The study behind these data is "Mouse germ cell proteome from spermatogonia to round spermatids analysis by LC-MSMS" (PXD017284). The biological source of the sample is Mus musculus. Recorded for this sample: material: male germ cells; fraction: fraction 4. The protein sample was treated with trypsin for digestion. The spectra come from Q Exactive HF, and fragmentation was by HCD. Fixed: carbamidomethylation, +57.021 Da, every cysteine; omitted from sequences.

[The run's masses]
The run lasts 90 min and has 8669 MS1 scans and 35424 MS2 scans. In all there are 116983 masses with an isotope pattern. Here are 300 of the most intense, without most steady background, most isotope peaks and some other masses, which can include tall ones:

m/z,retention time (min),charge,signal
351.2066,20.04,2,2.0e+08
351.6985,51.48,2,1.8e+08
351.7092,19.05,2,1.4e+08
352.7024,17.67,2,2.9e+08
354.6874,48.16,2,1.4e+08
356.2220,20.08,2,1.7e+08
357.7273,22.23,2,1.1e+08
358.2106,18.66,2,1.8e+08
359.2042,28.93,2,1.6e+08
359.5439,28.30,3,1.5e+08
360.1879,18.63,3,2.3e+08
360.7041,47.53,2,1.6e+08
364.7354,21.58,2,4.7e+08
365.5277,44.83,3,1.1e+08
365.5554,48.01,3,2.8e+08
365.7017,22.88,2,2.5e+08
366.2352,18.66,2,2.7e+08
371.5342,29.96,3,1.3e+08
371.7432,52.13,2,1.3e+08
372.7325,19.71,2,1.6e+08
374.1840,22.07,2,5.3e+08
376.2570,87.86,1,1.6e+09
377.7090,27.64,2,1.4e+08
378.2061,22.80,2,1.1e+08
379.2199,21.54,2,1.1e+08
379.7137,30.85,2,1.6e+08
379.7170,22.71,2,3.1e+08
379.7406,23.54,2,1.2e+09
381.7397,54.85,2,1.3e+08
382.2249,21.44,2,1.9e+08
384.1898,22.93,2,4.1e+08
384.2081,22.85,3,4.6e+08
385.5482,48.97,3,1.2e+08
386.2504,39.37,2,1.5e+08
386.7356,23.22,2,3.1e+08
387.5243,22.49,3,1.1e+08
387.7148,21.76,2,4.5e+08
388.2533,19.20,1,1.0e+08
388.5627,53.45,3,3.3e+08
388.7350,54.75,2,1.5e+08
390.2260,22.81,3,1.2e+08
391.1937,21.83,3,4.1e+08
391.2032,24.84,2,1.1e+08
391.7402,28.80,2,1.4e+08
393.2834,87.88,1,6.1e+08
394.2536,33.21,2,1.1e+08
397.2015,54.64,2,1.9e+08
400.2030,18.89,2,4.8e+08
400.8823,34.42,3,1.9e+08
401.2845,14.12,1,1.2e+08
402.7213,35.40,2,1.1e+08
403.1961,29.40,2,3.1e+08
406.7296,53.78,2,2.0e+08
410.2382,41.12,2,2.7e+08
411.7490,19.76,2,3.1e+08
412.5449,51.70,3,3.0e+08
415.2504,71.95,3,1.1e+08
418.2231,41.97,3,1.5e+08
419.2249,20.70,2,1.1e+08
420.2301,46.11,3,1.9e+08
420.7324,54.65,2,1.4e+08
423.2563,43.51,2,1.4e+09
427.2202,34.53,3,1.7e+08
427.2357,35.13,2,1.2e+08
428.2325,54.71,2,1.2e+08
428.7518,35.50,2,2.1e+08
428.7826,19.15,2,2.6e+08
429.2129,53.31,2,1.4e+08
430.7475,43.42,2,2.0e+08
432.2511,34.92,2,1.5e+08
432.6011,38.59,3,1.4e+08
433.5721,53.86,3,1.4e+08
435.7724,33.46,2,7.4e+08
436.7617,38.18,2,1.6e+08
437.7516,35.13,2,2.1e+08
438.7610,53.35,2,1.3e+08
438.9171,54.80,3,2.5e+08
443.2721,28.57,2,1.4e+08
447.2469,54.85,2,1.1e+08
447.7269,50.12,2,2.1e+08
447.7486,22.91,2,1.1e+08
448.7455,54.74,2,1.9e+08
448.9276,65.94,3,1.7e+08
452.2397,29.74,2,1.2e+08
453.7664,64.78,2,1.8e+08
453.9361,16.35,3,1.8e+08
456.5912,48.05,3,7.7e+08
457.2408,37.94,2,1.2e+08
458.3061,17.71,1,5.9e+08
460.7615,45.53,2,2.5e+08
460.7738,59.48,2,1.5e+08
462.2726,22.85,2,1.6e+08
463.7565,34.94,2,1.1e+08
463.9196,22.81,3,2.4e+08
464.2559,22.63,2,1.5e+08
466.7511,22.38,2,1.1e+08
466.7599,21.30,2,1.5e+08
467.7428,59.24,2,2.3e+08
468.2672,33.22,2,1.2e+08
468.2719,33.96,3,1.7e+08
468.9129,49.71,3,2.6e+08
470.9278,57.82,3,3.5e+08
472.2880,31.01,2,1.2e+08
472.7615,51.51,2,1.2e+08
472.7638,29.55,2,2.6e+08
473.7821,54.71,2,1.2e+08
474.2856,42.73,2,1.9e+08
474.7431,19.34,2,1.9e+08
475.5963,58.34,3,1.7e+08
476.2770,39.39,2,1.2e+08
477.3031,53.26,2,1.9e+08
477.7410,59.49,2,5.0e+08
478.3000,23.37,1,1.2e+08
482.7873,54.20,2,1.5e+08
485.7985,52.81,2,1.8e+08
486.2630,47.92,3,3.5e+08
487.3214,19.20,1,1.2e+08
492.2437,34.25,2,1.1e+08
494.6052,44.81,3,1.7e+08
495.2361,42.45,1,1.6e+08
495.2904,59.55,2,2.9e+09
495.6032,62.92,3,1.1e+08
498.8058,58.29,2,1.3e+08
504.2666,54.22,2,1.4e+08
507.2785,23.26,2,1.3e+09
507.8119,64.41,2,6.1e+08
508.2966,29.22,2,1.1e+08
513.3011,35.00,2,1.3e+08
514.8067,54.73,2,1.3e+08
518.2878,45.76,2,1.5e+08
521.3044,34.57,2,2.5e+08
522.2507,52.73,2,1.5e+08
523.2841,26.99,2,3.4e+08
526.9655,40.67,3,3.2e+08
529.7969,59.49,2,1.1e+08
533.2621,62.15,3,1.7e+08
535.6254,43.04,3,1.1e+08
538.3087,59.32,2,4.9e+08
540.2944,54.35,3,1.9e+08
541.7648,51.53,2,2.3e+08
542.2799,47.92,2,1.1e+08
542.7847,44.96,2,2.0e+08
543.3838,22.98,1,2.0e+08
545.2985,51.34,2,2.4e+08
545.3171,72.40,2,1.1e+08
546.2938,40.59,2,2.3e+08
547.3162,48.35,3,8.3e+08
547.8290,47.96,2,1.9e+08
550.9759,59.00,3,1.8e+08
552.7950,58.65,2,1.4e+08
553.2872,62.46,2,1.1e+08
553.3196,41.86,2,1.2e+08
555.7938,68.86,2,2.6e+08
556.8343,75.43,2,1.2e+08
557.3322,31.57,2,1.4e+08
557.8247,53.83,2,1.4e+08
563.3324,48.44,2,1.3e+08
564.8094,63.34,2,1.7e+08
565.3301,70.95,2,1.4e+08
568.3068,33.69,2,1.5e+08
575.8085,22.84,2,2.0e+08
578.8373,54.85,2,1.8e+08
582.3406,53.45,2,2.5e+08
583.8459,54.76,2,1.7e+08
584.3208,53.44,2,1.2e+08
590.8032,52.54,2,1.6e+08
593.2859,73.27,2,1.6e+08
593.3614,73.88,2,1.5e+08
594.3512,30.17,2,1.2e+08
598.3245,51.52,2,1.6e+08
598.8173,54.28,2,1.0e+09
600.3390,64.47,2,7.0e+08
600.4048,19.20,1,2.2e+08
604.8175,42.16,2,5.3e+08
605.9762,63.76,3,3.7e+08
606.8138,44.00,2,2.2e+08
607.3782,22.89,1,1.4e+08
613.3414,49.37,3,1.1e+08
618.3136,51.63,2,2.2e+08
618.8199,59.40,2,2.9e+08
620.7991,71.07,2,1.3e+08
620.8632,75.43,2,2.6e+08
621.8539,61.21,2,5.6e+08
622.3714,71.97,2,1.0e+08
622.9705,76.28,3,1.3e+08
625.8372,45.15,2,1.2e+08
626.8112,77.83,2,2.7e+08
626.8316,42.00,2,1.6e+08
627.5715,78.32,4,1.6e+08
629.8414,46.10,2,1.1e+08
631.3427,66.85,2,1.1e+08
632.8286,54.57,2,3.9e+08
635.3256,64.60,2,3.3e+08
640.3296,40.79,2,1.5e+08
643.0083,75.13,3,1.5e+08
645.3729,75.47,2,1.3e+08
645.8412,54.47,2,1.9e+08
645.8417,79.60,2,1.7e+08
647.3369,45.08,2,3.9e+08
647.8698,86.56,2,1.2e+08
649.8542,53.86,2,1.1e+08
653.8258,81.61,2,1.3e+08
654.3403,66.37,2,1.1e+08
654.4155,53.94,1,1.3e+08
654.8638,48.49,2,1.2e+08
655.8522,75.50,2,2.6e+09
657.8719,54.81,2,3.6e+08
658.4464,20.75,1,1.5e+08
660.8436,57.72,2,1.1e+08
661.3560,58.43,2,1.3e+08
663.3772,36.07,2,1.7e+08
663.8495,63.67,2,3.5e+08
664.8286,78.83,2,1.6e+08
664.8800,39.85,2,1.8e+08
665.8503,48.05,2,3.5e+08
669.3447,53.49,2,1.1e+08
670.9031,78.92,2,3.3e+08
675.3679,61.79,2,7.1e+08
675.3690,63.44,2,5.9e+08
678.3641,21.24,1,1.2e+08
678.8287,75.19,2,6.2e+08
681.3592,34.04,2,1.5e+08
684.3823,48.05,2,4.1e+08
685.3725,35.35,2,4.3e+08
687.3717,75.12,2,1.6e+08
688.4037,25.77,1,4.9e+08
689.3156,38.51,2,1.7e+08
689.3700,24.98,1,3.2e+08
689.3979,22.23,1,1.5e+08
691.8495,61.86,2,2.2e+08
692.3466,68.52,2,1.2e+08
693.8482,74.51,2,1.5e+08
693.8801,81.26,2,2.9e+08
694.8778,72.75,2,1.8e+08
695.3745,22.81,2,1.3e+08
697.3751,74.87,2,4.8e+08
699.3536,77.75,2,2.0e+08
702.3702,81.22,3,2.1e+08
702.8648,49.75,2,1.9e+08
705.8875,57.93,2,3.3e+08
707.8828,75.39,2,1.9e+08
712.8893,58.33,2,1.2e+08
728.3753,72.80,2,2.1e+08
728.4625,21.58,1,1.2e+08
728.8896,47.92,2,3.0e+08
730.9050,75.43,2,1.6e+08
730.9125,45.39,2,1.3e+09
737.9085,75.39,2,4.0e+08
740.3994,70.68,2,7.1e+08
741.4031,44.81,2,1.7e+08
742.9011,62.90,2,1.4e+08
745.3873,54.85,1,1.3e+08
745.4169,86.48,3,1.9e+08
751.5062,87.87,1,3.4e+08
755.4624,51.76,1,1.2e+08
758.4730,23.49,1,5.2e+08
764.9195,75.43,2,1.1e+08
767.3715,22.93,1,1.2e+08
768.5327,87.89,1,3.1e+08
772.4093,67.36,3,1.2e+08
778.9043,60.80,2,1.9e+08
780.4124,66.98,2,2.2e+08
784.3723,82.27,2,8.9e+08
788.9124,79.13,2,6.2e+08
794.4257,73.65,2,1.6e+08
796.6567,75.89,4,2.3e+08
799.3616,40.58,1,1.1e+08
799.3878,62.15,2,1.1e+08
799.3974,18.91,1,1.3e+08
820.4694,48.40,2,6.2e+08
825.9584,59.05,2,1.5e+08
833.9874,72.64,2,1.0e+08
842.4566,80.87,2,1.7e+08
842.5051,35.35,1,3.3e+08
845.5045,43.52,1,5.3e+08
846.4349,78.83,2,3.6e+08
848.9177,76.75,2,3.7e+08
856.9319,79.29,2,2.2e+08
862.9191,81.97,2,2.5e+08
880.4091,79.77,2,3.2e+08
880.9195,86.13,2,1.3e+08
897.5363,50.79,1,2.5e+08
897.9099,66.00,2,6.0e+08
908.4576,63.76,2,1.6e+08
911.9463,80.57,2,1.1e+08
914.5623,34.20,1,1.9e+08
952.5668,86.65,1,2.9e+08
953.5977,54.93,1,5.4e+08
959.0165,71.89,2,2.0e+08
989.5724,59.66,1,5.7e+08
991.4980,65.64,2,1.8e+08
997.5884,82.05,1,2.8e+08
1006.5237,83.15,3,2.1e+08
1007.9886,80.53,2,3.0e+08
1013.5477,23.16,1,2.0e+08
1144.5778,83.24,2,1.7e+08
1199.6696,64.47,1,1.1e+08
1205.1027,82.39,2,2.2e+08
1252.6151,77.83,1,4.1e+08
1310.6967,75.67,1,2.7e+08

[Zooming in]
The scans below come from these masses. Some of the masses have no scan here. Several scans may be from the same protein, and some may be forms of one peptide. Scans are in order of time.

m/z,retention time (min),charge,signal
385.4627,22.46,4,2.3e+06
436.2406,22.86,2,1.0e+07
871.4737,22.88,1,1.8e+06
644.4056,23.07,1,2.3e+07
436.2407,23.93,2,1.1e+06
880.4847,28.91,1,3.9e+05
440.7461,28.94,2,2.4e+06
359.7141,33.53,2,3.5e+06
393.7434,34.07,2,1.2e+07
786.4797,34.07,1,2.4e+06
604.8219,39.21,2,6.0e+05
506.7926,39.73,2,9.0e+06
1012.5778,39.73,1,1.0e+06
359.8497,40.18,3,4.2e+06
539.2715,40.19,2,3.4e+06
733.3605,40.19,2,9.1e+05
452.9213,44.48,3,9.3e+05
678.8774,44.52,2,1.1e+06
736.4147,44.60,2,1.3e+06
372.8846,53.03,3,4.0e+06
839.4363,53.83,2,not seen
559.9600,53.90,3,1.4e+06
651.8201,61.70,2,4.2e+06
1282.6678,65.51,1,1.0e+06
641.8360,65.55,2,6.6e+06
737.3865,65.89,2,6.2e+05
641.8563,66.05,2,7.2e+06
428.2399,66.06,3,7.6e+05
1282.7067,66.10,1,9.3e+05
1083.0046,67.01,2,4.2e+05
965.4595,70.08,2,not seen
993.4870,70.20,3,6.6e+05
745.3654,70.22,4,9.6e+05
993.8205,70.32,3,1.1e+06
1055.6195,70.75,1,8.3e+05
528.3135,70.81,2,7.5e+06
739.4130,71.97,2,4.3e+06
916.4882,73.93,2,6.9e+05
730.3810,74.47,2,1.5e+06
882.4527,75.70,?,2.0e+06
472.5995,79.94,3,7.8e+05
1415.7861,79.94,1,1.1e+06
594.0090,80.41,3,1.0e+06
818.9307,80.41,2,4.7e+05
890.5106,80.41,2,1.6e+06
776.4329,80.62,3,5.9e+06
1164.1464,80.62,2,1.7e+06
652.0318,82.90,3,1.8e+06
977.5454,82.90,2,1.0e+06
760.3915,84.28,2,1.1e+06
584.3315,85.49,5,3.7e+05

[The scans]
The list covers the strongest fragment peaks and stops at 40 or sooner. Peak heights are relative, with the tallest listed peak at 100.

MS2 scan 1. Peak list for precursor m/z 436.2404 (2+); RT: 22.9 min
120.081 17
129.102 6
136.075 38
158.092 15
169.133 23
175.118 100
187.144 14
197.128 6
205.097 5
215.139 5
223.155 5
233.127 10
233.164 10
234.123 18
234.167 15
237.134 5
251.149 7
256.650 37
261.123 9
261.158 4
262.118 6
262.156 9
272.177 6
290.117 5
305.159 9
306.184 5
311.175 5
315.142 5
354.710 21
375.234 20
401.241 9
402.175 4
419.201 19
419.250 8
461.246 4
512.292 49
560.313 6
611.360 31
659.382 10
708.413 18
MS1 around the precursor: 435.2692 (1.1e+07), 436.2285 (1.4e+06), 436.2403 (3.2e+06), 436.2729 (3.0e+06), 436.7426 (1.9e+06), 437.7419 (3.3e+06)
First choice: YPVHLSR (99%)
Protein: dCTP pyrophosphatase 1 (Dctpp1, Q9QY93)
Annotated peaks: {"175.118": "y1 +R", "375.234": "y3 +LS", "512.292": "y4 +H", "256.650": "y4^2+", "611.360": "y5 +V", "306.184": "y5^2+", "708.413": "y6 +P", "354.710": "y6^2+", "261.123": "b2 +YP", "158.092": "y1-NH3", "233.127": "a2", "169.133": "internal-PV-CO", "197.128": "internal-PV", "223.155": "internal-HL-CO", "237.134": "internal-VH", "251.149": "internal-HL", "136.075": "imm. Y"}

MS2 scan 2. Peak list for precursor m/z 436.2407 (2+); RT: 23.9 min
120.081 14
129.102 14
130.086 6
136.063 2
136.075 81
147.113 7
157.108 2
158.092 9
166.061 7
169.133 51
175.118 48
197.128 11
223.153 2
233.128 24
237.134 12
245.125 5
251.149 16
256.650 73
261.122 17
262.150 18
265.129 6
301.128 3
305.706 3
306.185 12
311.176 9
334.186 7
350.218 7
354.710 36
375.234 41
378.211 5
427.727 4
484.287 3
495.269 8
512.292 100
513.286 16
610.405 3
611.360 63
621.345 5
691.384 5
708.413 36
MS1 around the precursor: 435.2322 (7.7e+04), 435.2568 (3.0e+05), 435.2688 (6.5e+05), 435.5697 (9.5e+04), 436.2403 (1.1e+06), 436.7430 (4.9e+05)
Same precursor as scan 1. Shared peaks include scan 1's y1, y3, y4, y4^2+, y5, y5^2+, y6 and y6^2+.
First choice: YPVHLSR (99%)
Protein: dCTP pyrophosphatase 1 (Dctpp1, Q9QY93)
Annotated peaks: {"175.118": "y1 +R", "262.150": "y2 +S", "375.234": "y3 +L", "512.292": "y4 +H", "256.650": "y4^2+", "611.360": "y5 +V", "306.185": "y5^2+", "708.413": "y6 +P", "354.710": "y6^2+", "261.122": "b2 +YP", "157.108": "y1-H2O", "158.092": "y1-NH3", "245.125": "y2-NH3", "495.269": "y4-NH3", "691.384": "y6-NH3", "233.128": "a2", "427.727": "precursor-NH3^2+", "169.133": "internal-PV-CO", "197.128": "internal-PV", "223.153": "internal-HL-CO", "237.134": "internal-VH", "251.149": "internal-HL", "334.186": "internal-PVH", "350.218": "internal-VHL", "136.075": "imm. Y"}

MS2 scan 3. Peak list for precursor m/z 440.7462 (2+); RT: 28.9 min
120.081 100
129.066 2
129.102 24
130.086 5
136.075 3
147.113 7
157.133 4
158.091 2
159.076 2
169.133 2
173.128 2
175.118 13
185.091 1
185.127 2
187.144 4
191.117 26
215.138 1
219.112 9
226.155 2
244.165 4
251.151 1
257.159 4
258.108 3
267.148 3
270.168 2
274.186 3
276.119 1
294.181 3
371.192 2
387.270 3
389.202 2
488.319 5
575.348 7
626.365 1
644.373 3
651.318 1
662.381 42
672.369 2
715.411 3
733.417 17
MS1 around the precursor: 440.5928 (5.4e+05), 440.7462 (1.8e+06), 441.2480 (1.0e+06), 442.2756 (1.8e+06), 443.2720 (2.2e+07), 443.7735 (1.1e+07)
First choice: FASSTIVR (99%)
Protein: Protein timeless homolog (Timeless, Q9R1X4)
Annotated peaks: {"175.118": "y1 +R", "274.186": "y2 +V", "387.270": "y3 +I", "488.319": "y4 +T", "575.348": "y5 +S", "662.381": "y6 +S", "733.417": "y7 +A", "219.112": "b2 +FA", "158.091": "y1-NH3", "257.159": "y2-NH3", "644.373": "y6-H2O", "715.411": "y7-H2O", "191.117": "a2", "159.076": "internal-AS", "187.144": "internal-TI-CO", "215.138": "internal-TI", "258.108": "internal-SST-H2O", "276.119": "internal-SST", "389.202": "internal-SSTI", "120.081": "imm. F"}

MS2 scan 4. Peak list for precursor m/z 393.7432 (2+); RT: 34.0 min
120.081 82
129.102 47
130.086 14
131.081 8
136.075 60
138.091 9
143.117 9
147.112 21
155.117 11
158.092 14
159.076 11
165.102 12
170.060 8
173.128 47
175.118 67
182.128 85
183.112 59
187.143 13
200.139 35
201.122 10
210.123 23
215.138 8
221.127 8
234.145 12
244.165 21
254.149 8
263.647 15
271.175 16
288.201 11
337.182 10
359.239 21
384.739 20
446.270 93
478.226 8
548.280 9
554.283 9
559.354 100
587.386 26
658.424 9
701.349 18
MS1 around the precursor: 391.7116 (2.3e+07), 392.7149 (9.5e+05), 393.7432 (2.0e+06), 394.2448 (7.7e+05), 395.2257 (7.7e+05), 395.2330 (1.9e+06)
First choice: QVLSALR (99%)
Protein: Armadillo repeat-containing protein 6 (Armc6, Q8BNU0)
Annotated peaks: {"175.118": "y1 +R", "288.201": "y2 +L", "359.239": "y3 +A", "446.270": "y4 +S", "559.354": "y5 +L", "658.424": "y6 +V", "158.092": "y1-NH3", "271.175": "y2-NH3", "210.123": "b2-H2O", "200.139": "a2", "384.739": "precursor-H2O^2+"}

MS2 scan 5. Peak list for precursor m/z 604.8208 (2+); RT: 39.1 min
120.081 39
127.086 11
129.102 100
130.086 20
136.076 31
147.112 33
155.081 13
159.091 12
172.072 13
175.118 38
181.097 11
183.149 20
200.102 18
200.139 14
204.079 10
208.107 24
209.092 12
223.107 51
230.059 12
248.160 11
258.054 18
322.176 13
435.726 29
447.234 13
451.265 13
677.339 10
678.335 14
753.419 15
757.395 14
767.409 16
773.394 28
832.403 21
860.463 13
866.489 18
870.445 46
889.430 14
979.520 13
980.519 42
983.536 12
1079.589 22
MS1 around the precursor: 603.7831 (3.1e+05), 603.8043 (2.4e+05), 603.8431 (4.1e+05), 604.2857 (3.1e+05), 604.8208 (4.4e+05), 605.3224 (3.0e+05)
First choice: QPIPPNQWTK (99%)
Protein: Chromatin remodeling regulator CECR2 (Cecr2, E9Q2Z1)
Annotated peaks: {"147.112": "y1 +K", "248.160": "y2 +T", "773.394": "y6", "870.445": "y7 +P", "435.726": "y7^2+", "983.536": "y8 +I", "129.102": "y1-H2O", "130.086": "y1-NH3", "208.107": "b2-H2O", "209.092": "b2-NH3", "322.176": "b3-NH3", "757.395": "b7-H2O", "159.091": "imm. W"}

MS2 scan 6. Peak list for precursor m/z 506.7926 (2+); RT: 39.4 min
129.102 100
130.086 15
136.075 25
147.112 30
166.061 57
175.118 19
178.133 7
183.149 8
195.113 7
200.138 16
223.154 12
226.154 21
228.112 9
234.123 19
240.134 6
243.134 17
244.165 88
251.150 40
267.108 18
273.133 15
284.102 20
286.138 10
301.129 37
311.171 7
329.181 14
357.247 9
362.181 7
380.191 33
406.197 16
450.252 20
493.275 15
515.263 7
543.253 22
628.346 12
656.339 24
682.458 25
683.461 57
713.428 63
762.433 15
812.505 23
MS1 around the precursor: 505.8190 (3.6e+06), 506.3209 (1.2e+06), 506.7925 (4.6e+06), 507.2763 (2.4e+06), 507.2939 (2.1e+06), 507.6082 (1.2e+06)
First choice: HLELYPIK (95%)
Protein: protein-glutamine gamma-glutamyltransferase (Tgm7, A2ART8)
Annotated peaks: {"147.112": "y1 +K", "357.247": "y3 +PI", "762.433": "y6 +ELY", "251.150": "b2 +HL", "380.191": "b3 +E", "493.275": "b4 +L", "656.339": "b5 +Y", "129.102": "y1-H2O", "130.086": "y1-NH3", "362.181": "b3-H2O", "223.154": "a2", "628.346": "a5", "406.197": "internal-ELY", "136.075": "imm. Y"}

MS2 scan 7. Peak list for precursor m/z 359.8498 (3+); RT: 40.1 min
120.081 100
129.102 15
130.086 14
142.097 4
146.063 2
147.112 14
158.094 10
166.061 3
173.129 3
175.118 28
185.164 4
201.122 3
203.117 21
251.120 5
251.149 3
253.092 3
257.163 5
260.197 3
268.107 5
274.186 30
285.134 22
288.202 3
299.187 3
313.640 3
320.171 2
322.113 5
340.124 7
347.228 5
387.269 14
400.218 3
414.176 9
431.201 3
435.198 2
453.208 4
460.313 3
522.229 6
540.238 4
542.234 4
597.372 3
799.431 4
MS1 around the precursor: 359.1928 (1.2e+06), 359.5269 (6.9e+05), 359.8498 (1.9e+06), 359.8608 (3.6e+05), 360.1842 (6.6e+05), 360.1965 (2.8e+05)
First choice: FMSDHLSIK (99%)
Protein: Chromatin remodeling regulator CECR2 (Cecr2, E9Q2Z1)
Annotated peaks: {"147.112": "y1 +K", "260.197": "y2 +I", "347.228": "y3 +S", "460.313": "y4 +L", "597.372": "y5 +H", "299.187": "y5^2+", "799.431": "y7 +SD", "400.218": "y7^2+", "129.102": "y1-H2O", "130.086": "y1-NH3", "251.120": "a2", "173.129": "internal-LS-CO", "201.122": "internal-LS", "251.149": "internal-HL", "253.092": "internal-DH", "322.113": "internal-SDH-H2O", "340.124": "internal-SDH", "453.208": "internal-SDHL", "120.081": "imm. F"}

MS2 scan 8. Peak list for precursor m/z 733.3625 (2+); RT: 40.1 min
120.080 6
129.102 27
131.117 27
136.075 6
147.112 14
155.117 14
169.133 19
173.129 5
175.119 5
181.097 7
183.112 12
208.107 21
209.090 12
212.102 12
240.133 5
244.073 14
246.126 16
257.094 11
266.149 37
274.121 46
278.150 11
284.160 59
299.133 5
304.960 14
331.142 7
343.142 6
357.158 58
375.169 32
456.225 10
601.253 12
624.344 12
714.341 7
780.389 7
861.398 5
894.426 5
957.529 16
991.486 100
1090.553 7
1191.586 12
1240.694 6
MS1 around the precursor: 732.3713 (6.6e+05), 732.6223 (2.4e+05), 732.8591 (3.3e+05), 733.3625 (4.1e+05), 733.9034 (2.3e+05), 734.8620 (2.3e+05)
First choice: ICTVPNSSSQLMK with an M+1 precursor (99%)
Protein: Transcription initiation factor TFIID subunit 4B (Taf4b, G5E8Z2)
Annotated peaks: {"147.112": "y1 +K", "278.150": "y2 +M", "780.389": "y7", "894.426": "y8 +N", "991.486": "y9 +P", "1090.553": "y10 +V", "274.121": "b2 +IC", "375.169": "b3 +T", "129.102": "y1-H2O", "357.158": "b3-H2O", "456.225": "b4-H2O", "246.126": "a2", "212.102": "internal-PN", "299.133": "internal-PNS", "601.253": "internal-PNSSSQ"}

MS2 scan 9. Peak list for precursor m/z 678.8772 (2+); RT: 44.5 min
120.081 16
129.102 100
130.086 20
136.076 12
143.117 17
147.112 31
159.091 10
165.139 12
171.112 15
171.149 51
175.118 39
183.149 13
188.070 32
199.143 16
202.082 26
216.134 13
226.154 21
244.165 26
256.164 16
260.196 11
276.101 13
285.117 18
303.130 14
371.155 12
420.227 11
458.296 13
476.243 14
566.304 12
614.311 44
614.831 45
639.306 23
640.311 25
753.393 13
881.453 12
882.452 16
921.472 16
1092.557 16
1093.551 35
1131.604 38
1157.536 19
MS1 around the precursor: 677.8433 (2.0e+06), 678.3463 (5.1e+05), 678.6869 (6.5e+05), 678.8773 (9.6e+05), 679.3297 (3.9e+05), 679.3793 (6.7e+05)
First choice: KPPITVDSVCLK (99%)
Protein: Histone acetyltransferase KAT8 (Kat8, Q9D1P2)
Annotated peaks: {"147.112": "y1 +K", "260.196": "y2 +L", "420.227": "y3 +C", "921.472": "y8", "1131.604": "y10 +PI", "566.304": "y10^2+", "614.831": "y11^2+ +P", "226.154": "b2 +KP", "129.102": "y1-H2O", "130.086": "y1-NH3"}

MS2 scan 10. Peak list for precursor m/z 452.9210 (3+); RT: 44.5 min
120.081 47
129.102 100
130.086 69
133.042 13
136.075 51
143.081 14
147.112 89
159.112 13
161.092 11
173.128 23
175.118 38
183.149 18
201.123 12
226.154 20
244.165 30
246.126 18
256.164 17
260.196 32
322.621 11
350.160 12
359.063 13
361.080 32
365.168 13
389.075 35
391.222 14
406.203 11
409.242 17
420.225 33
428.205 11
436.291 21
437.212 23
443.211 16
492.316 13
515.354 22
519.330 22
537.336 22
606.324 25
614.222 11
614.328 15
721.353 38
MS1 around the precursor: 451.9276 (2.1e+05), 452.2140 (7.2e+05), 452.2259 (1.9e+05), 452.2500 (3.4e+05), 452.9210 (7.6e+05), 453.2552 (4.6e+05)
Same neutral mass as scan 9, in a different charge state and at about the same time. Shared peaks include that scan's b2, y1, y2 and y3.
First choice: KPPITVDSVCLK (99%)
Protein: Histone acetyltransferase KAT8 (Kat8, Q9D1P2)
Annotated peaks: {"147.112": "y1 +K", "260.196": "y2 +L", "420.225": "y3 +C", "606.324": "y5 +SV", "721.353": "y6 +D", "226.154": "b2 +KP", "436.291": "b4 +PI", "537.336": "b5 +T", "129.102": "y1-H2O", "130.086": "y1-NH3", "519.330": "b5-H2O", "409.242": "internal-PPIT", "133.042": "imm. C(cam)"}

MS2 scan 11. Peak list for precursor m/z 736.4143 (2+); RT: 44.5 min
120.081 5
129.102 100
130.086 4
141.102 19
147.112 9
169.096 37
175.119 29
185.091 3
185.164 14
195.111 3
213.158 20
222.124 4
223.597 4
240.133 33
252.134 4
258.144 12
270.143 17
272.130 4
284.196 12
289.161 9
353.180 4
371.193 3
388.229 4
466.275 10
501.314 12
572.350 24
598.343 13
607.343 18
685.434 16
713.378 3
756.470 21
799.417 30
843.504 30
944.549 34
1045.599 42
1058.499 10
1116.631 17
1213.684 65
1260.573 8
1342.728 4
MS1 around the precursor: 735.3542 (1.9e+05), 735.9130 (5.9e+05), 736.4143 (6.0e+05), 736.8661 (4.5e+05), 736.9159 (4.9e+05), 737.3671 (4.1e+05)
First choice: KEPATTSALALVNR with an M+1 precursor (99%)
Protein: Aurora kinase B (Aurkb, O70126)
Annotated peaks: {"175.119": "y1 +R", "289.161": "y2 +N", "388.229": "y3 +V", "501.314": "y4 +L", "572.350": "y5 +A", "685.434": "y6 +L", "756.470": "y7 +A", "843.504": "y8 +S", "944.549": "y9 +T", "1045.599": "y10 +T", "1116.631": "y11 +A", "1213.684": "y12 +P", "607.343": "y12^2+", "1342.728": "y13 +E", "258.144": "b2 +KE", "598.343": "y12-H2O^2+", "240.133": "b2-H2O", "141.102": "internal-PA-CO", "169.096": "internal-PA", "185.164": "internal-LV-CO", "213.158": "internal-LV", "252.134": "internal-PAT-H2O", "270.143": "internal-PAT", "284.196": "internal-ALV", "371.193": "internal-PATT"}

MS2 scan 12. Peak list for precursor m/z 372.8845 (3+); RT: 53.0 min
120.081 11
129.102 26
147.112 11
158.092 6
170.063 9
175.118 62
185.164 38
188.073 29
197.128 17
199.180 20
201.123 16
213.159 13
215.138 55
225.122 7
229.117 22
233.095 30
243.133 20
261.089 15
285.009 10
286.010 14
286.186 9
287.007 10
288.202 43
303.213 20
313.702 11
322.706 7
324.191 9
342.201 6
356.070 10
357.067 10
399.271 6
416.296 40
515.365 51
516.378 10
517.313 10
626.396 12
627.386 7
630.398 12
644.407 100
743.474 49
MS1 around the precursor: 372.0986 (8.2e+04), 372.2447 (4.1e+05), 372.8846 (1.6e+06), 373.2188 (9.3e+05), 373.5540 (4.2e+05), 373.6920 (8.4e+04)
First choice: MELVEVLKR (99%)
Protein: NADH dehydrogenase [ubiquinone] 1 alpha subcomplex subunit 12 (Ndufa12, Q7TMF3)
Annotated peaks: {"175.118": "y1 +R", "303.213": "y2 +K", "416.296": "y3 +L", "515.365": "y4 +V", "644.407": "y5 +E", "322.706": "y5^2+", "743.474": "y6 +V", "261.089": "b2 +ME", "158.092": "y1-NH3", "286.186": "y2-NH3", "399.271": "y3-NH3", "626.396": "y5-H2O", "627.386": "y5-NH3", "313.702": "y5-H2O^2+", "233.095": "a2", "185.164": "internal-LV-CO", "201.123": "internal-VE-CO", "213.159": "internal-LV", "215.138": "internal-EL-CO", "225.122": "internal-EL-H2O", "229.117": "internal-VE", "243.133": "internal-EL", "324.191": "internal-ELV-H2O", "342.201": "internal-ELV"}

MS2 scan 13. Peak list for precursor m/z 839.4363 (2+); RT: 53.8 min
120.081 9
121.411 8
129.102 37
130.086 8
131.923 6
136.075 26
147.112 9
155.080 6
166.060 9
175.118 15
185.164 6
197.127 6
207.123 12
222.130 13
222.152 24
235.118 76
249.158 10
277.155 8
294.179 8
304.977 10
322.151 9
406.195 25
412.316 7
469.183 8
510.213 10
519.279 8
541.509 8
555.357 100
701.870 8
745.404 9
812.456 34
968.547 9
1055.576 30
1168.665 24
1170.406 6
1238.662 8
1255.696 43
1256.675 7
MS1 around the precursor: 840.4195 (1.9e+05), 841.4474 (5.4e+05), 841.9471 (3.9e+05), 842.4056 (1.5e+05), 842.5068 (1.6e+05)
First choice: GMPHSLSGLQDPVIAR (90%)
Protein: Kinase D-interacting substrate of 220 kDa (Kidins220, E9Q9B7)
Annotated peaks: {"175.118": "y1 +R", "555.357": "y5", "968.547": "y9", "1055.576": "y10 +S", "1168.665": "y11 +L", "1255.696": "y12 +S", "745.404": "y14^2+ +PH", "510.213": "b5", "519.279": "y10-H2O^2+", "1238.662": "y12-NH3", "322.151": "internal-PHS"}

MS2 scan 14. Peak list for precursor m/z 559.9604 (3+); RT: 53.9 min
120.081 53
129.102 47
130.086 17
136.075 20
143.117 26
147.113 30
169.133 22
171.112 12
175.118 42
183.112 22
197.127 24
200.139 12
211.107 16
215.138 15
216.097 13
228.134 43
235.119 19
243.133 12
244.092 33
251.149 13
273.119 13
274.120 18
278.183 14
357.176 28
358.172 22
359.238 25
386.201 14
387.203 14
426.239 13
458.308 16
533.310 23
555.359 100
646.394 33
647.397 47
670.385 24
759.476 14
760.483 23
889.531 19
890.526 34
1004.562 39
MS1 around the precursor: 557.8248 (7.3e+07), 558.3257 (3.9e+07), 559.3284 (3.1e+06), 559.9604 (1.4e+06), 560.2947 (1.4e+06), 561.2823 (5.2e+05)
First choice: GMPHSLSGLQDPVIAR (90%)
Protein: Kinase D-interacting substrate of 220 kDa (Kidins220, E9Q9B7)
Annotated peaks: {"175.118": "y1 +R", "359.238": "y3 +IA", "458.308": "y4 +V", "555.359": "y5 +P", "278.183": "y5^2+", "670.385": "y6 +D", "357.176": "internal-LQD", "386.201": "internal-SGLQ"}

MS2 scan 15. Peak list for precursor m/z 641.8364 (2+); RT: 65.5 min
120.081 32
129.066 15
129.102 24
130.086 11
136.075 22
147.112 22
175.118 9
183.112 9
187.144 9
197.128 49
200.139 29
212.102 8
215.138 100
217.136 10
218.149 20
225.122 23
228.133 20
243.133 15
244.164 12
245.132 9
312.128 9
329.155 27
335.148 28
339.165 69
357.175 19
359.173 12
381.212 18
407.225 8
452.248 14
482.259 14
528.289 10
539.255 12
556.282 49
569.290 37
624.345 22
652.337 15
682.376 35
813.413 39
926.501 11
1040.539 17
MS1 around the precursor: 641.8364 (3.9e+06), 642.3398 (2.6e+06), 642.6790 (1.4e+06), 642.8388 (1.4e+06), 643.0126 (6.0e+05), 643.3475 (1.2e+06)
First choice: EINLMLSTYAK (99%)
Protein: Testis-expressed protein 12 (Tex12, Q9CR81)
Annotated peaks: {"147.112": "y1 +K", "218.149": "y2 +A", "381.212": "y3 +Y", "482.259": "y4 +T", "569.290": "y5 +S", "682.376": "y6 +L", "813.413": "y7 +M", "926.501": "y8 +L", "1040.539": "y9 +N", "243.133": "b2 +EI", "357.175": "b3 +N", "129.102": "y1-H2O", "130.086": "y1-NH3", "200.139": "y2-H2O", "225.122": "b2-H2O", "339.165": "b3-H2O", "452.248": "b4-H2O", "215.138": "a2", "217.136": "internal-LM-CO", "228.133": "internal-IN", "245.132": "internal-LM", "359.173": "internal-NLM", "136.075": "imm. Y"}

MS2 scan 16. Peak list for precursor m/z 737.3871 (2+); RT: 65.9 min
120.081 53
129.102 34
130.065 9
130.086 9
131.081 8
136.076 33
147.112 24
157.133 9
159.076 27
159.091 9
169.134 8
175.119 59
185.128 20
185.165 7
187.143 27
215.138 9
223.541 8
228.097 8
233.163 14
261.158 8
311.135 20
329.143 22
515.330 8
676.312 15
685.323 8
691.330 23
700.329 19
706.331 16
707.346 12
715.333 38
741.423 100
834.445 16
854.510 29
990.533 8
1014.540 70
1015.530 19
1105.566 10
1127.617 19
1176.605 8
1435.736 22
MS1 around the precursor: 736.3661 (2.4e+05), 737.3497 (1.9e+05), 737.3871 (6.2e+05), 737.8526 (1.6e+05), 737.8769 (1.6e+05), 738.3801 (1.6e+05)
First choice: SASTLCLPEVGLAR (99%)
Protein: Rhophilin-2 (Rhpn2, Q8BWR8)
Annotated peaks: {"175.119": "y1 +R", "515.330": "y5", "741.423": "y7 +PE", "854.510": "y8 +L", "1014.540": "y9 +C", "1127.617": "y10 +L", "159.076": "b2 +SA", "228.097": "b3-H2O", "329.143": "b4-H2O", "131.081": "a2", "157.133": "internal-LA-CO", "185.128": "internal-LA", "187.143": "internal-TL-CO", "215.138": "internal-TL"}

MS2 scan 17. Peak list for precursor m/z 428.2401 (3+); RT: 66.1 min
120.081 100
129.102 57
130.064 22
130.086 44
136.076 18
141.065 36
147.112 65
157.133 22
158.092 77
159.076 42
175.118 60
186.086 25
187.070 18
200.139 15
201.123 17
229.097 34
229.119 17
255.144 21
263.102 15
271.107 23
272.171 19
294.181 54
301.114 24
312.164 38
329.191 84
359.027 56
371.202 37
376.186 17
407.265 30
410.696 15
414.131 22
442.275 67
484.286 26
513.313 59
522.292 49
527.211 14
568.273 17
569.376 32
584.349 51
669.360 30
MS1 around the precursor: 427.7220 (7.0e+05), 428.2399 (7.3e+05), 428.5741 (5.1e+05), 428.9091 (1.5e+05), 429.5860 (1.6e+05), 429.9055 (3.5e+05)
First choice: DANLTALAAIGPR (99%)
Protein: Transcription initiation factor TFIID subunit 4B (Taf4b, G5E8Z2)
Annotated peaks: {"175.118": "y1 +R", "272.171": "y2 +P", "329.191": "y3 +G", "442.275": "y4 +I", "513.313": "y5 +A", "584.349": "y6 +A", "187.070": "b2 +DA", "301.114": "b3 +N", "158.092": "y1-NH3", "255.144": "y2-NH3", "312.164": "y3-NH3", "568.273": "b6-H2O", "159.076": "a2"}

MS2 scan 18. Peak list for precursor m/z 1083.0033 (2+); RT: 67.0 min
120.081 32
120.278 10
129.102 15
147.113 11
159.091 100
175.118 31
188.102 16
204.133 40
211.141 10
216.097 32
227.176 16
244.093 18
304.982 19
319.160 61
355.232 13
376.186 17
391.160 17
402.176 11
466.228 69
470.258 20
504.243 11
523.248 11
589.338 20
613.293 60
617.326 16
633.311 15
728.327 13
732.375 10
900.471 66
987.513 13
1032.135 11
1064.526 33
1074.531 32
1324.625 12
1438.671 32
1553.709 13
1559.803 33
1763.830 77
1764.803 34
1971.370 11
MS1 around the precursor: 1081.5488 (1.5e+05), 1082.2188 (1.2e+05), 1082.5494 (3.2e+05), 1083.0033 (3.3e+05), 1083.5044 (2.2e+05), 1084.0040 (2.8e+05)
First choice: NTWPLDNSYSSPAVQGCLR (99%)
Protein: Chromatin remodeling regulator CECR2 (Cecr2, E9Q2Z1)
Annotated peaks: {"175.118": "y1 +R", "633.311": "y5", "732.375": "y6 +V", "900.471": "y8 +PA", "1074.531": "y10 +SS", "1324.625": "y12 +SY", "1438.671": "y13 +N", "1553.709": "y14 +D", "1763.830": "y16 +PL", "216.097": "b2 +NT", "402.176": "b3 +W", "188.102": "a2", "159.091": "imm. W"}

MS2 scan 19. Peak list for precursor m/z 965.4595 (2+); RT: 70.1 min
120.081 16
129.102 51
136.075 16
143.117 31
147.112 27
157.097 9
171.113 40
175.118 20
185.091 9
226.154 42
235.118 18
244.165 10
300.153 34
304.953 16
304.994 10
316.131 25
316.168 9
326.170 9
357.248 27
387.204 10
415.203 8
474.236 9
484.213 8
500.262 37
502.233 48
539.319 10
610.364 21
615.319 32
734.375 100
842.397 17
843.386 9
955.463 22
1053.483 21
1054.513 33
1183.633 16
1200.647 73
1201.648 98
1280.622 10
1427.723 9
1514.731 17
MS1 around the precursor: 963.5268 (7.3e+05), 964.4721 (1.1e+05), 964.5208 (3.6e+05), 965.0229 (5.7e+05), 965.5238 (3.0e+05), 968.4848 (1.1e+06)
First choice: SPMVSFGAVGFDPHPPMR with an M+1 precursor (99%)
Protein: Transducin-like enhancer protein 3 (Tle3, Q08122)
Annotated peaks: {"175.118": "y1 +R", "500.262": "y4 +PPM", "734.375": "y6 +PH", "1053.483": "y9 +GFD", "1280.622": "y12 +GAV", "1514.731": "y14 +SF", "185.091": "b2 +SP", "316.131": "b3 +M", "415.203": "b4 +V", "502.233": "b5 +S", "484.213": "b5-H2O", "157.097": "a2", "387.204": "a4", "474.236": "a5", "120.081": "imm. F"}

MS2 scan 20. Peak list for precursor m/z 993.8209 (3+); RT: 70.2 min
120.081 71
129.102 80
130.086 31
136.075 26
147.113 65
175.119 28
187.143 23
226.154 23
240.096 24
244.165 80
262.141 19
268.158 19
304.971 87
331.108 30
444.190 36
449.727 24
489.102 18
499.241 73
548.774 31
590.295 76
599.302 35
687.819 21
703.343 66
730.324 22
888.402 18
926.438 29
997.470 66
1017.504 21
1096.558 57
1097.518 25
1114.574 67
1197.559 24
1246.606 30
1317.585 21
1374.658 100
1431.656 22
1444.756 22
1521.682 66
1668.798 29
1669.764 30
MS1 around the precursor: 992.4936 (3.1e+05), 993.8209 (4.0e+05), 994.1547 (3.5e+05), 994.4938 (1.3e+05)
First choice: KGPGM[+15.9949]ENPVAVTIFFGANDSSLKDENPK with an M+1 precursor (70%); alternatively KGP[+15.9949]GMENPVAVTIFFGANDSSLKDENPK with an M+1 precursor (20%)
Protein: Isoamyl acetate-hydrolyzing esterase 1 homolog (Iah1, Q9DB29)
Annotated peaks (top candidate): {"147.113": "y1 +K", "244.165": "y2 +P", "1017.504": "y9", "1246.606": "y11 +ND", "1374.658": "y13 +GA", "687.819": "y13^2+", "1668.798": "y15 +FF", "730.324": "b7", "926.438": "b9 +PV", "997.470": "b10 +A", "499.241": "b10^2+", "1096.558": "b11 +V", "548.774": "b11^2+", "599.302": "b12^2+ +T", "129.102": "y1-H2O", "130.086": "y1-NH3", "226.154": "y2-H2O", "590.295": "b12-H2O^2+", "120.081": "imm. F"}

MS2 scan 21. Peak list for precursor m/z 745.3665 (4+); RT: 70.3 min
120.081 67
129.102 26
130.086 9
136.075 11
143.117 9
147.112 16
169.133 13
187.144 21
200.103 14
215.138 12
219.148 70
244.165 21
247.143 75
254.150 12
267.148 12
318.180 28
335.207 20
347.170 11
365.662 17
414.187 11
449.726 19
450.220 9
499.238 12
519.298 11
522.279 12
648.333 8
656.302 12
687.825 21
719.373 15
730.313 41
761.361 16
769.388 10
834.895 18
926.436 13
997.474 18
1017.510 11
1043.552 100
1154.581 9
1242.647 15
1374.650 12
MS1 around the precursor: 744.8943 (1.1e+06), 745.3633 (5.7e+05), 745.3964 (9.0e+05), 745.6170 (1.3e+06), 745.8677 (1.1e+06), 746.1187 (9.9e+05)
First choice: KGPGM[+15.9949]ENPVAVTIFFGANDSSLKDENPK (90%)
Protein: Isoamyl acetate-hydrolyzing esterase 1 homolog (Iah1, Q9DB29)
Annotated peaks: {"147.112": "y1 +K", "244.165": "y2 +P", "1017.510": "y9", "1374.650": "y13", "687.825": "y13^2+", "761.361": "y14^2+ +F", "834.895": "y15^2+ +F", "730.313": "b7", "365.662": "b7^2+", "414.187": "b8^2+ +P", "926.436": "b9 +V", "997.474": "b10 +A", "499.238": "b10^2+", "129.102": "y1-H2O", "130.086": "y1-NH3", "120.081": "imm. F"}
Probably co-isolated: VFAQPNLAEMIQK/2 at m/z 744.89, with b2 247.143, b3 318.180, y4 519.298, y5 648.333, y6 719.373, y9 1043.552, y11 1242.647

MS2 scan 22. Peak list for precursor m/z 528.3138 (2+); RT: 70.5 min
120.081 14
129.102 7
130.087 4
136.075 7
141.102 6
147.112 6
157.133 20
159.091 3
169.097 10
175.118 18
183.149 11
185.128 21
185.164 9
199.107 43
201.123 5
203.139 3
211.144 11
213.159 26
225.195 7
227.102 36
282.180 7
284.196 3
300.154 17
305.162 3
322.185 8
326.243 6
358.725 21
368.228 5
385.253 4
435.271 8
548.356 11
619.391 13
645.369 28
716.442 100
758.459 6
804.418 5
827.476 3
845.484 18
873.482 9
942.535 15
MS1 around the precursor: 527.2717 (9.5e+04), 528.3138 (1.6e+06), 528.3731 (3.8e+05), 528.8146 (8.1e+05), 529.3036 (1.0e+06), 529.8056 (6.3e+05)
First choice: IPEPALIFR (99%)
Protein: Exopolyphosphatase PRUNE1 (Prune1, Q8BIW1)
Annotated peaks: {"175.118": "y1 +R", "322.185": "y2 +F", "435.271": "y3 +I", "548.356": "y4 +L", "619.391": "y5 +A", "716.442": "y6 +P", "358.725": "y6^2+", "845.484": "y7 +E", "942.535": "y8 +P", "211.144": "b2 +IP", "305.162": "y2-NH3", "827.476": "y7-H2O", "183.149": "a2", "141.102": "internal-PA-CO", "157.133": "internal-AL-CO", "169.097": "internal-PA", "185.128": "internal-AL", "199.107": "internal-PE-CO", "227.102": "internal-PE", "282.180": "internal-PAL", "120.081": "imm. F"}

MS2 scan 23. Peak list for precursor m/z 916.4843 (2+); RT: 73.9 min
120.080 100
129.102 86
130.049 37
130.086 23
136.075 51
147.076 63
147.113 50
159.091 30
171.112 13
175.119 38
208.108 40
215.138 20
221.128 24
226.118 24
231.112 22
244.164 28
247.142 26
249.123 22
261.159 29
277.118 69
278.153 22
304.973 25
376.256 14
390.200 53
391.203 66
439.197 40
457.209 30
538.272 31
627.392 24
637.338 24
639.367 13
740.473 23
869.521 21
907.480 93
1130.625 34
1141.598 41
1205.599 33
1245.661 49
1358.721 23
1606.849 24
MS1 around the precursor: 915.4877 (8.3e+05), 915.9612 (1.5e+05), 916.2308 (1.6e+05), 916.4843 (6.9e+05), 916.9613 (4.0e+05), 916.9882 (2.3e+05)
First choice: QPFTIDNFEIGRPLGK (99%)
Protein: Aurora kinase B (Aurkb, O70126)
Annotated peaks: {"147.113": "y1 +K", "627.392": "y6", "740.473": "y7 +I", "869.521": "y8 +E", "1130.625": "y10 +NF", "1245.661": "y11 +D", "1358.721": "y12 +I", "1606.849": "y14 +FT", "226.118": "b2 +QP", "1205.599": "b10", "129.102": "y1-H2O", "130.086": "y1-NH3", "208.108": "b2-H2O", "457.209": "b4-NH3", "907.480": "precursor-H2O^2+", "390.200": "internal-FEI", "120.080": "imm. F"}

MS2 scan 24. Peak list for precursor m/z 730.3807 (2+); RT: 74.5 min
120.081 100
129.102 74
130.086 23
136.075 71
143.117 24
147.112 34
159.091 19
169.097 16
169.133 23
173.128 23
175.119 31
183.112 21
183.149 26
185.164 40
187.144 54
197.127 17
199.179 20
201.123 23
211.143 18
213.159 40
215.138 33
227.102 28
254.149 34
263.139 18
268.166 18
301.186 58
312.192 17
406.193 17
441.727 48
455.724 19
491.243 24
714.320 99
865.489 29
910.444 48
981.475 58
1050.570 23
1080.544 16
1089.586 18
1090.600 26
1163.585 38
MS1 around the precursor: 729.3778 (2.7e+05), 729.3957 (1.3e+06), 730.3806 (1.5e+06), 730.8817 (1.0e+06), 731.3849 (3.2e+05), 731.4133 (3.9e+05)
First choice: KGPGMENPVAVTIF (80%); alternatively anything else (20%)
Protein: Isoamyl acetate-hydrolyzing esterase 1 homolog (Iah1, Q9DB29), if the peptide is right
Annotated peaks: {"714.320": "b7", "406.193": "b8^2+ +P", "910.444": "b9 +V", "455.724": "b9^2+", "981.475": "b10 +A", "491.243": "b10^2+", "1080.544": "b11 +V", "169.097": "b2-NH3", "1163.585": "b12-H2O", "268.166": "internal-PVA", "120.081": "imm. F"}

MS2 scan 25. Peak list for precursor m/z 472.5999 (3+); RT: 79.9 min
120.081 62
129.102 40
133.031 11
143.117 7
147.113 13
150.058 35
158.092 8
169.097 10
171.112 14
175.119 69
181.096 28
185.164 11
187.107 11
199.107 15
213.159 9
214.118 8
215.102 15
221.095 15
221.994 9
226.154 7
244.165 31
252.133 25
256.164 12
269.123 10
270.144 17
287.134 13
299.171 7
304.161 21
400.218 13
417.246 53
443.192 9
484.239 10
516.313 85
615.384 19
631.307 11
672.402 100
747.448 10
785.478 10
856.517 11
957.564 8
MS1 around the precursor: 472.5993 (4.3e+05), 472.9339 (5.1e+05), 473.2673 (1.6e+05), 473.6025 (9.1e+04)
First choice: VDFPTAIGVVLER (99%)
Protein: Actin-like protein 6A (Actl6a, Q9Z2N8)
Annotated peaks: {"175.119": "y1 +R", "304.161": "y2 +E", "417.246": "y3 +L", "516.313": "y4 +V", "615.384": "y5 +V", "672.402": "y6 +G", "856.517": "y8 +AI", "957.564": "y9 +T", "215.102": "b2 +VD", "631.307": "b6", "158.092": "y1-NH3", "287.134": "y2-NH3", "400.218": "y3-NH3", "187.107": "a2", "143.117": "internal-IG-CO", "171.112": "internal-IG", "181.096": "internal-PT-H2O", "185.164": "internal-VL-CO", "199.107": "internal-PT", "213.159": "internal-VL", "252.133": "internal-PTA-H2O", "256.164": "internal-GVV", "270.144": "internal-PTA", "120.081": "imm. F"}

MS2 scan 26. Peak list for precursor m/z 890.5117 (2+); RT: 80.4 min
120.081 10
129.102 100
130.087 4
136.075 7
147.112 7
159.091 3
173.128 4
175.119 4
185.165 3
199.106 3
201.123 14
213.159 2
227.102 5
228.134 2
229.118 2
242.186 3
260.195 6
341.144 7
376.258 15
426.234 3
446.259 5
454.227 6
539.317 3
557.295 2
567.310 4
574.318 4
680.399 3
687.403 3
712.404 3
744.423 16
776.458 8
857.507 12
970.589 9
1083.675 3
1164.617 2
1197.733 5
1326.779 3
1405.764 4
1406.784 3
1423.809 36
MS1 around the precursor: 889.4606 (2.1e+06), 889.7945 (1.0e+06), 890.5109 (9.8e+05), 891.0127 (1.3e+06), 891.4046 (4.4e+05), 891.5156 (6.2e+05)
First choice: DIKPENLLLGLQGELK (99%)
Protein: Aurora kinase B (Aurkb, O70126)
Annotated peaks: {"147.112": "y1 +K", "260.195": "y2 +L", "446.259": "y4 +GE", "574.318": "y5 +Q", "687.403": "y6 +L", "744.423": "y7 +G", "857.507": "y8 +L", "970.589": "y9 +L", "1083.675": "y10 +L", "1423.809": "y13 +PEN", "712.404": "y13^2+", "776.458": "y14^2+ +K", "229.118": "b2 +DI", "129.102": "y1-H2O", "130.087": "y1-NH3", "242.186": "y2-H2O", "557.295": "y5-NH3", "1406.784": "y13-NH3", "201.123": "a2", "199.106": "internal-PE-CO", "227.102": "internal-PE", "228.134": "internal-NL", "341.144": "internal-PEN", "454.227": "internal-PENL", "567.310": "internal-PENLL", "680.399": "internal-PENLLL"}

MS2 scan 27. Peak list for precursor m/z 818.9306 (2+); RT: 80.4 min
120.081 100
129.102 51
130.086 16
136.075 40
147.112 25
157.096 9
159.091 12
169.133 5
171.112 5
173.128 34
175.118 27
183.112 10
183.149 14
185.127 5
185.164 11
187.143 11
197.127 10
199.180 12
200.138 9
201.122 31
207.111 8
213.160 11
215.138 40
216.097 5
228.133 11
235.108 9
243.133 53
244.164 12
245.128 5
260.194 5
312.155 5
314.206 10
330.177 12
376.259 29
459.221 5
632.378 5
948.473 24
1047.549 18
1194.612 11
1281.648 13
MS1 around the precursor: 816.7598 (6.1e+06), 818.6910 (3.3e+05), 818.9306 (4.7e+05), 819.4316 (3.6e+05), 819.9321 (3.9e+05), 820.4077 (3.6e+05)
First choice: LELSFVNSDLQMLK (99%)
Protein: Rhophilin-2 (Rhpn2, Q8BWR8)
Annotated peaks: {"147.112": "y1 +K", "260.194": "y2 +L", "632.378": "y5 +LQM", "948.473": "y8 +NSD", "1047.549": "y9 +V", "1194.612": "y10 +F", "1281.648": "y11 +S", "243.133": "b2 +LE", "129.102": "y1-H2O", "130.086": "y1-NH3", "215.138": "a2", "173.128": "internal-LS-CO", "183.112": "internal-LS-H2O", "201.122": "internal-LS", "207.111": "internal-SF-CO", "235.108": "internal-SF", "245.128": "internal-ML", "120.081": "imm. F"}

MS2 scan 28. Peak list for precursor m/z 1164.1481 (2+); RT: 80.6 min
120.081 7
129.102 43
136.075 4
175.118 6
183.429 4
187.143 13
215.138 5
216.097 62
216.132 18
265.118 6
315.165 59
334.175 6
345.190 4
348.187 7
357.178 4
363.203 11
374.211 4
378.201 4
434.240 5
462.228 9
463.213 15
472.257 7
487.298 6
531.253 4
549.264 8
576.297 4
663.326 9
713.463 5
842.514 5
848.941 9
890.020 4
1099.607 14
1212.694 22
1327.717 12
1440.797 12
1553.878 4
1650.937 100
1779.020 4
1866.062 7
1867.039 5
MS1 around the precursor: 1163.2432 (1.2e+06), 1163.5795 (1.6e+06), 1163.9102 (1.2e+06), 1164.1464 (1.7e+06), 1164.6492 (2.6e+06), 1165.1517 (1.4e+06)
First choice: SQVFSKPILDLGAEELILQAR (99%)
Protein: Armadillo repeat-containing protein 6 (Armc6, Q8BNU0)
Annotated peaks: {"175.118": "y1 +R", "374.211": "y3 +QA", "487.298": "y4 +L", "713.463": "y6 +LI", "842.514": "y7 +E", "1099.607": "y10 +GAE", "1212.694": "y11 +L", "1327.717": "y12 +D", "1440.797": "y13 +L", "1553.878": "y14 +I", "1650.937": "y15 +P", "1779.020": "y16 +K", "890.020": "y16^2+", "1866.062": "y17 +S", "216.097": "b2 +SQ", "315.165": "b3 +V", "462.228": "b4 +F", "549.264": "b5 +S", "531.253": "b5-H2O", "434.240": "a4", "216.132": "internal-SK", "334.175": "internal-VFS", "345.190": "internal-FSK-H2O", "357.178": "internal-DLGA", "363.203": "internal-FSK", "120.081": "imm. F"}

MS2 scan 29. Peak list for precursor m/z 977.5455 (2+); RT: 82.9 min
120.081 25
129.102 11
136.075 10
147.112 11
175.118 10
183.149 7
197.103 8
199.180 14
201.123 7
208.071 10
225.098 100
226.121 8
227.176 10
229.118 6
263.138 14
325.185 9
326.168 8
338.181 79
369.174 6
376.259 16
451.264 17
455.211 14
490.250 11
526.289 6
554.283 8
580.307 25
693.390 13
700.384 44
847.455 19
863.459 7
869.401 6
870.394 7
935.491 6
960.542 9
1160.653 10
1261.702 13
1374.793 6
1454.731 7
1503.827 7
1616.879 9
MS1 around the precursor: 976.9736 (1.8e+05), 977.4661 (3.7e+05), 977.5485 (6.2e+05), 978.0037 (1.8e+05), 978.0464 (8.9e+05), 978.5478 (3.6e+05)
First choice: SHILELTSIIFPIDEVK (99%)
Protein: Beclin 1-associated autophagy-related key regulator (Atg14, Q8CDJ3)
Annotated peaks: {"147.112": "y1 +K", "490.250": "y4 +DEV", "700.384": "y6 +PI", "847.455": "y7 +F", "960.542": "y8 +I", "1160.653": "y10 +SI", "1261.702": "y11 +T", "1374.793": "y12 +L", "1503.827": "y13 +E", "225.098": "b2 +SH", "338.181": "b3 +I", "451.264": "b4 +L", "580.307": "b5 +E", "693.390": "b6 +L", "129.102": "y1-H2O", "863.459": "b8-H2O", "197.103": "a2", "199.180": "internal-IL-CO", "201.123": "internal-SI", "227.176": "internal-IL", "229.118": "internal-ID", "326.168": "internal-PID", "455.211": "internal-PIDE", "554.283": "internal-PIDEV", "120.081": "imm. F"}

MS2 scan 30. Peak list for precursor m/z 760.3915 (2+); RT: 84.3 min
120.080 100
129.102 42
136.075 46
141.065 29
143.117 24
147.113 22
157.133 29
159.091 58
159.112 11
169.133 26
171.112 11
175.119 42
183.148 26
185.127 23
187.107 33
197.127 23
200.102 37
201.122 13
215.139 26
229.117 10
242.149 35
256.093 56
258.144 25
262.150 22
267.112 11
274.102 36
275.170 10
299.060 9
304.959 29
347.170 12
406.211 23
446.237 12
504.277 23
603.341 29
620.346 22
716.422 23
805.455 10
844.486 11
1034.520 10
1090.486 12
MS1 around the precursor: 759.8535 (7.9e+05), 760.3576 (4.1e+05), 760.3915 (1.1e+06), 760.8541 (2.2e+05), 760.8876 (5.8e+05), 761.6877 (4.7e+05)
First choice: GTDVLDLWTLMQK (99%)
Protein: Isoamyl acetate-hydrolyzing esterase 1 homolog (Iah1, Q9DB29)
Annotated peaks: {"147.113": "y1 +K", "275.170": "y2 +Q", "406.211": "y3 +M", "620.346": "y5 +TL", "1034.520": "y8 +DLW", "274.102": "b3 +GTD", "129.102": "y1-H2O", "258.144": "y2-NH3", "141.065": "b2-H2O", "256.093": "b3-H2O", "159.091": "imm. W"}

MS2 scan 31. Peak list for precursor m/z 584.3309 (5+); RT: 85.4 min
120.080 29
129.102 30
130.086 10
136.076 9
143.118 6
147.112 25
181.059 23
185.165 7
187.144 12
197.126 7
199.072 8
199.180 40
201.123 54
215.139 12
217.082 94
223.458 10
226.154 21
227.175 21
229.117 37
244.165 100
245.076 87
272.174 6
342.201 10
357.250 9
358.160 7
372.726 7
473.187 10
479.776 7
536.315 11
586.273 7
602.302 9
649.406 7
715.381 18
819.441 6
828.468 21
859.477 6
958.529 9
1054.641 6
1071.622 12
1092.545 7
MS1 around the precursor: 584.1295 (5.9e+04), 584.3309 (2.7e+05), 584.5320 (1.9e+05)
First choice: DEIDLLALHQAGQLTLILVDHHILPK with an M+2 precursor (90%)
Protein: Exopolyphosphatase PRUNE1 (Prune1, Q8BIW1)
Annotated peaks: {"147.112": "y1 +K", "244.165": "y2 +P", "357.250": "y3 +L", "372.726": "y6^2+ +HHI", "859.477": "y7 +D", "958.529": "y8 +V", "479.776": "y8^2+", "1071.622": "y9 +L", "536.315": "y9^2+", "649.406": "y11^2+ +LI", "245.076": "b2 +DE", "358.160": "b3 +I", "473.187": "b4 +D", "586.273": "b5 +L", "129.102": "y1-H2O", "130.086": "y1-NH3", "226.154": "y2-H2O", "217.082": "a2", "187.144": "internal-LT-CO", "197.126": "internal-LT-H2O", "199.180": "internal-LL-CO", "201.123": "internal-ID-CO", "215.139": "internal-LT", "227.175": "internal-LL", "229.117": "internal-ID", "342.201": "internal-IDL"}

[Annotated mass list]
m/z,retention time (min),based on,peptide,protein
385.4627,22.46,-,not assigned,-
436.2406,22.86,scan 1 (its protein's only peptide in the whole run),YPVHLSR,Dctpp1 (rests on one peptide)
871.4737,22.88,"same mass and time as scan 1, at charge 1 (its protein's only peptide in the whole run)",YPVHLSR,Dctpp1 (rests on one peptide)
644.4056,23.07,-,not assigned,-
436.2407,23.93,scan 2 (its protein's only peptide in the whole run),YPVHLSR,Dctpp1 (rests on one peptide)
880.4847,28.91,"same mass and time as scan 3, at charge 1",FASSTIVR,Timeless
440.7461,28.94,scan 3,FASSTIVR,Timeless
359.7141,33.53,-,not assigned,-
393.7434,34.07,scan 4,QVLSALR,Armc6
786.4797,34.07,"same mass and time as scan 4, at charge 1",QVLSALR,Armc6
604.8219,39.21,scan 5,QPIPPNQWTK,Cecr2
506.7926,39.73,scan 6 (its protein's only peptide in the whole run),HLELYPIK,Tgm7 (rests on one peptide)
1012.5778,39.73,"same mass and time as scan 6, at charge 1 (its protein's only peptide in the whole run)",HLELYPIK,Tgm7 (rests on one peptide)
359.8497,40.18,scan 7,FMSDHLSIK,Cecr2
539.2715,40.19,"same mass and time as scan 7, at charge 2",FMSDHLSIK,Cecr2
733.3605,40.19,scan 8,ICTVPNSSSQLMK with an M+1 precursor,Taf4b
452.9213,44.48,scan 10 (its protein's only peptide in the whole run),KPPITVDSVCLK,Kat8 (rests on one peptide)
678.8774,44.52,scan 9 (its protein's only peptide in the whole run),KPPITVDSVCLK,Kat8 (rests on one peptide)
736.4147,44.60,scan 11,KEPATTSALALVNR with an M+1 precursor,Aurkb
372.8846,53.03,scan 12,MELVEVLKR,Ndufa12
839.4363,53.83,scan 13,GMPHSLSGLQDPVIAR,Kidins220
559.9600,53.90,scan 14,GMPHSLSGLQDPVIAR,Kidins220
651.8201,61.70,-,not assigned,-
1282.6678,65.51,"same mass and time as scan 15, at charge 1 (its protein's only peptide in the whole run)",EINLMLSTYAK,Tex12 (rests on one peptide)
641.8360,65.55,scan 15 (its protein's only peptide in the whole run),EINLMLSTYAK,Tex12 (rests on one peptide)
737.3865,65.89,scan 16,SASTLCLPEVGLAR,Rhpn2
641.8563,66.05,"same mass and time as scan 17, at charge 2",DANLTALAAIGPR,Taf4b
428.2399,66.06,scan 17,DANLTALAAIGPR,Taf4b
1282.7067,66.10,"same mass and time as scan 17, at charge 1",DANLTALAAIGPR,Taf4b
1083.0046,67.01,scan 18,NTWPLDNSYSSPAVQGCLR,Cecr2
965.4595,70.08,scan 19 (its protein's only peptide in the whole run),SPMVSFGAVGFDPHPPMR with an M+1 precursor,Tle3 (rests on one peptide)
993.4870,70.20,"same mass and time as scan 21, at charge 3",KGPGM[+15.9949]ENPVAVTIFFGANDSSLKDENPK,Iah1
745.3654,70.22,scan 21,KGPGM[+15.9949]ENPVAVTIFFGANDSSLKDENPK,Iah1
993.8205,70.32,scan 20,KGPGM[+15.9949]ENPVAVTIFFGANDSSLKDENPK with an M+1 precursor (site uncertain),Iah1
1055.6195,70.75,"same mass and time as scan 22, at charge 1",IPEPALIFR,Prune1
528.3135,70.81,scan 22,IPEPALIFR,Prune1
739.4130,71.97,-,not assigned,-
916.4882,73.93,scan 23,QPFTIDNFEIGRPLGK,Aurkb
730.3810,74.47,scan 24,KGPGMENPVAVTIF (uncertain),"Iah1, if the peptide is right"
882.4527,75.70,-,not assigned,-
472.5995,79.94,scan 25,VDFPTAIGVVLER,Actl6a
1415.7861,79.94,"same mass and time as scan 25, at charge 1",VDFPTAIGVVLER,Actl6a
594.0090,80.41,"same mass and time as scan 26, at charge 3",DIKPENLLLGLQGELK,Aurkb
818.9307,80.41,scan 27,LELSFVNSDLQMLK,Rhpn2
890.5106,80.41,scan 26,DIKPENLLLGLQGELK,Aurkb
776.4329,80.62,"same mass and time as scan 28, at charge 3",SQVFSKPILDLGAEELILQAR,Armc6
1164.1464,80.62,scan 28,SQVFSKPILDLGAEELILQAR,Armc6
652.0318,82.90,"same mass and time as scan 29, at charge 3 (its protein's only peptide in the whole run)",SHILELTSIIFPIDEVK,Atg14 (rests on one peptide)
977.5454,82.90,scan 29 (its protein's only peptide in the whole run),SHILELTSIIFPIDEVK,Atg14 (rests on one peptide)
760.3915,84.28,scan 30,GTDVLDLWTLMQK,Iah1
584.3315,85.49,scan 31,DEIDLLALHQAGQLTLILVDHHILPK with an M+2 precursor,Prune1

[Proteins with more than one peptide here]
- Scans 4 and 28: 2 peptides of Armadillo repeat-containing protein 6 (Armc6, Q8BNU0). These scans cover residues 313-319 and 412-432 of its 468 residues.
- Scans 5, 7 and 18: 3 peptides of Chromatin remodeling regulator CECR2 (Cecr2, E9Q2Z1). These scans cover residues 305-313, 805-814 and 1012-1030 of its 1453 residues.
- Scans 8 and 17: 2 peptides of Transcription initiation factor TFIID subunit 4B (Taf4b, G5E8Z2). These scans cover residues 158-170 and 774-786 of its 850 residues.
- Scans 11, 23 and 26: 3 peptides of Aurora kinase B (Aurkb, O70126). These scans cover residues 31-44, 75-90 and 205-220 of its 345 residues.
- Scans 16 and 27: 2 peptides of Rhophilin-2 (Rhpn2, Q8BWR8). These scans cover residues 75-88 and 652-665 of its 686 residues.
- Scans 20, 21 and 30: 2 peptides of Isoamyl acetate-hydrolyzing esterase 1 homolog (Iah1, Q9DB29). These scans cover residues 72-99 and 174-186 of its 249 residues. Scan 24 may belong here too.
- Scans 22 and 31: 2 peptides of Exopolyphosphatase PRUNE1 (Prune1, Q8BIW1). These scans cover residues 78-112 of its 454 residues.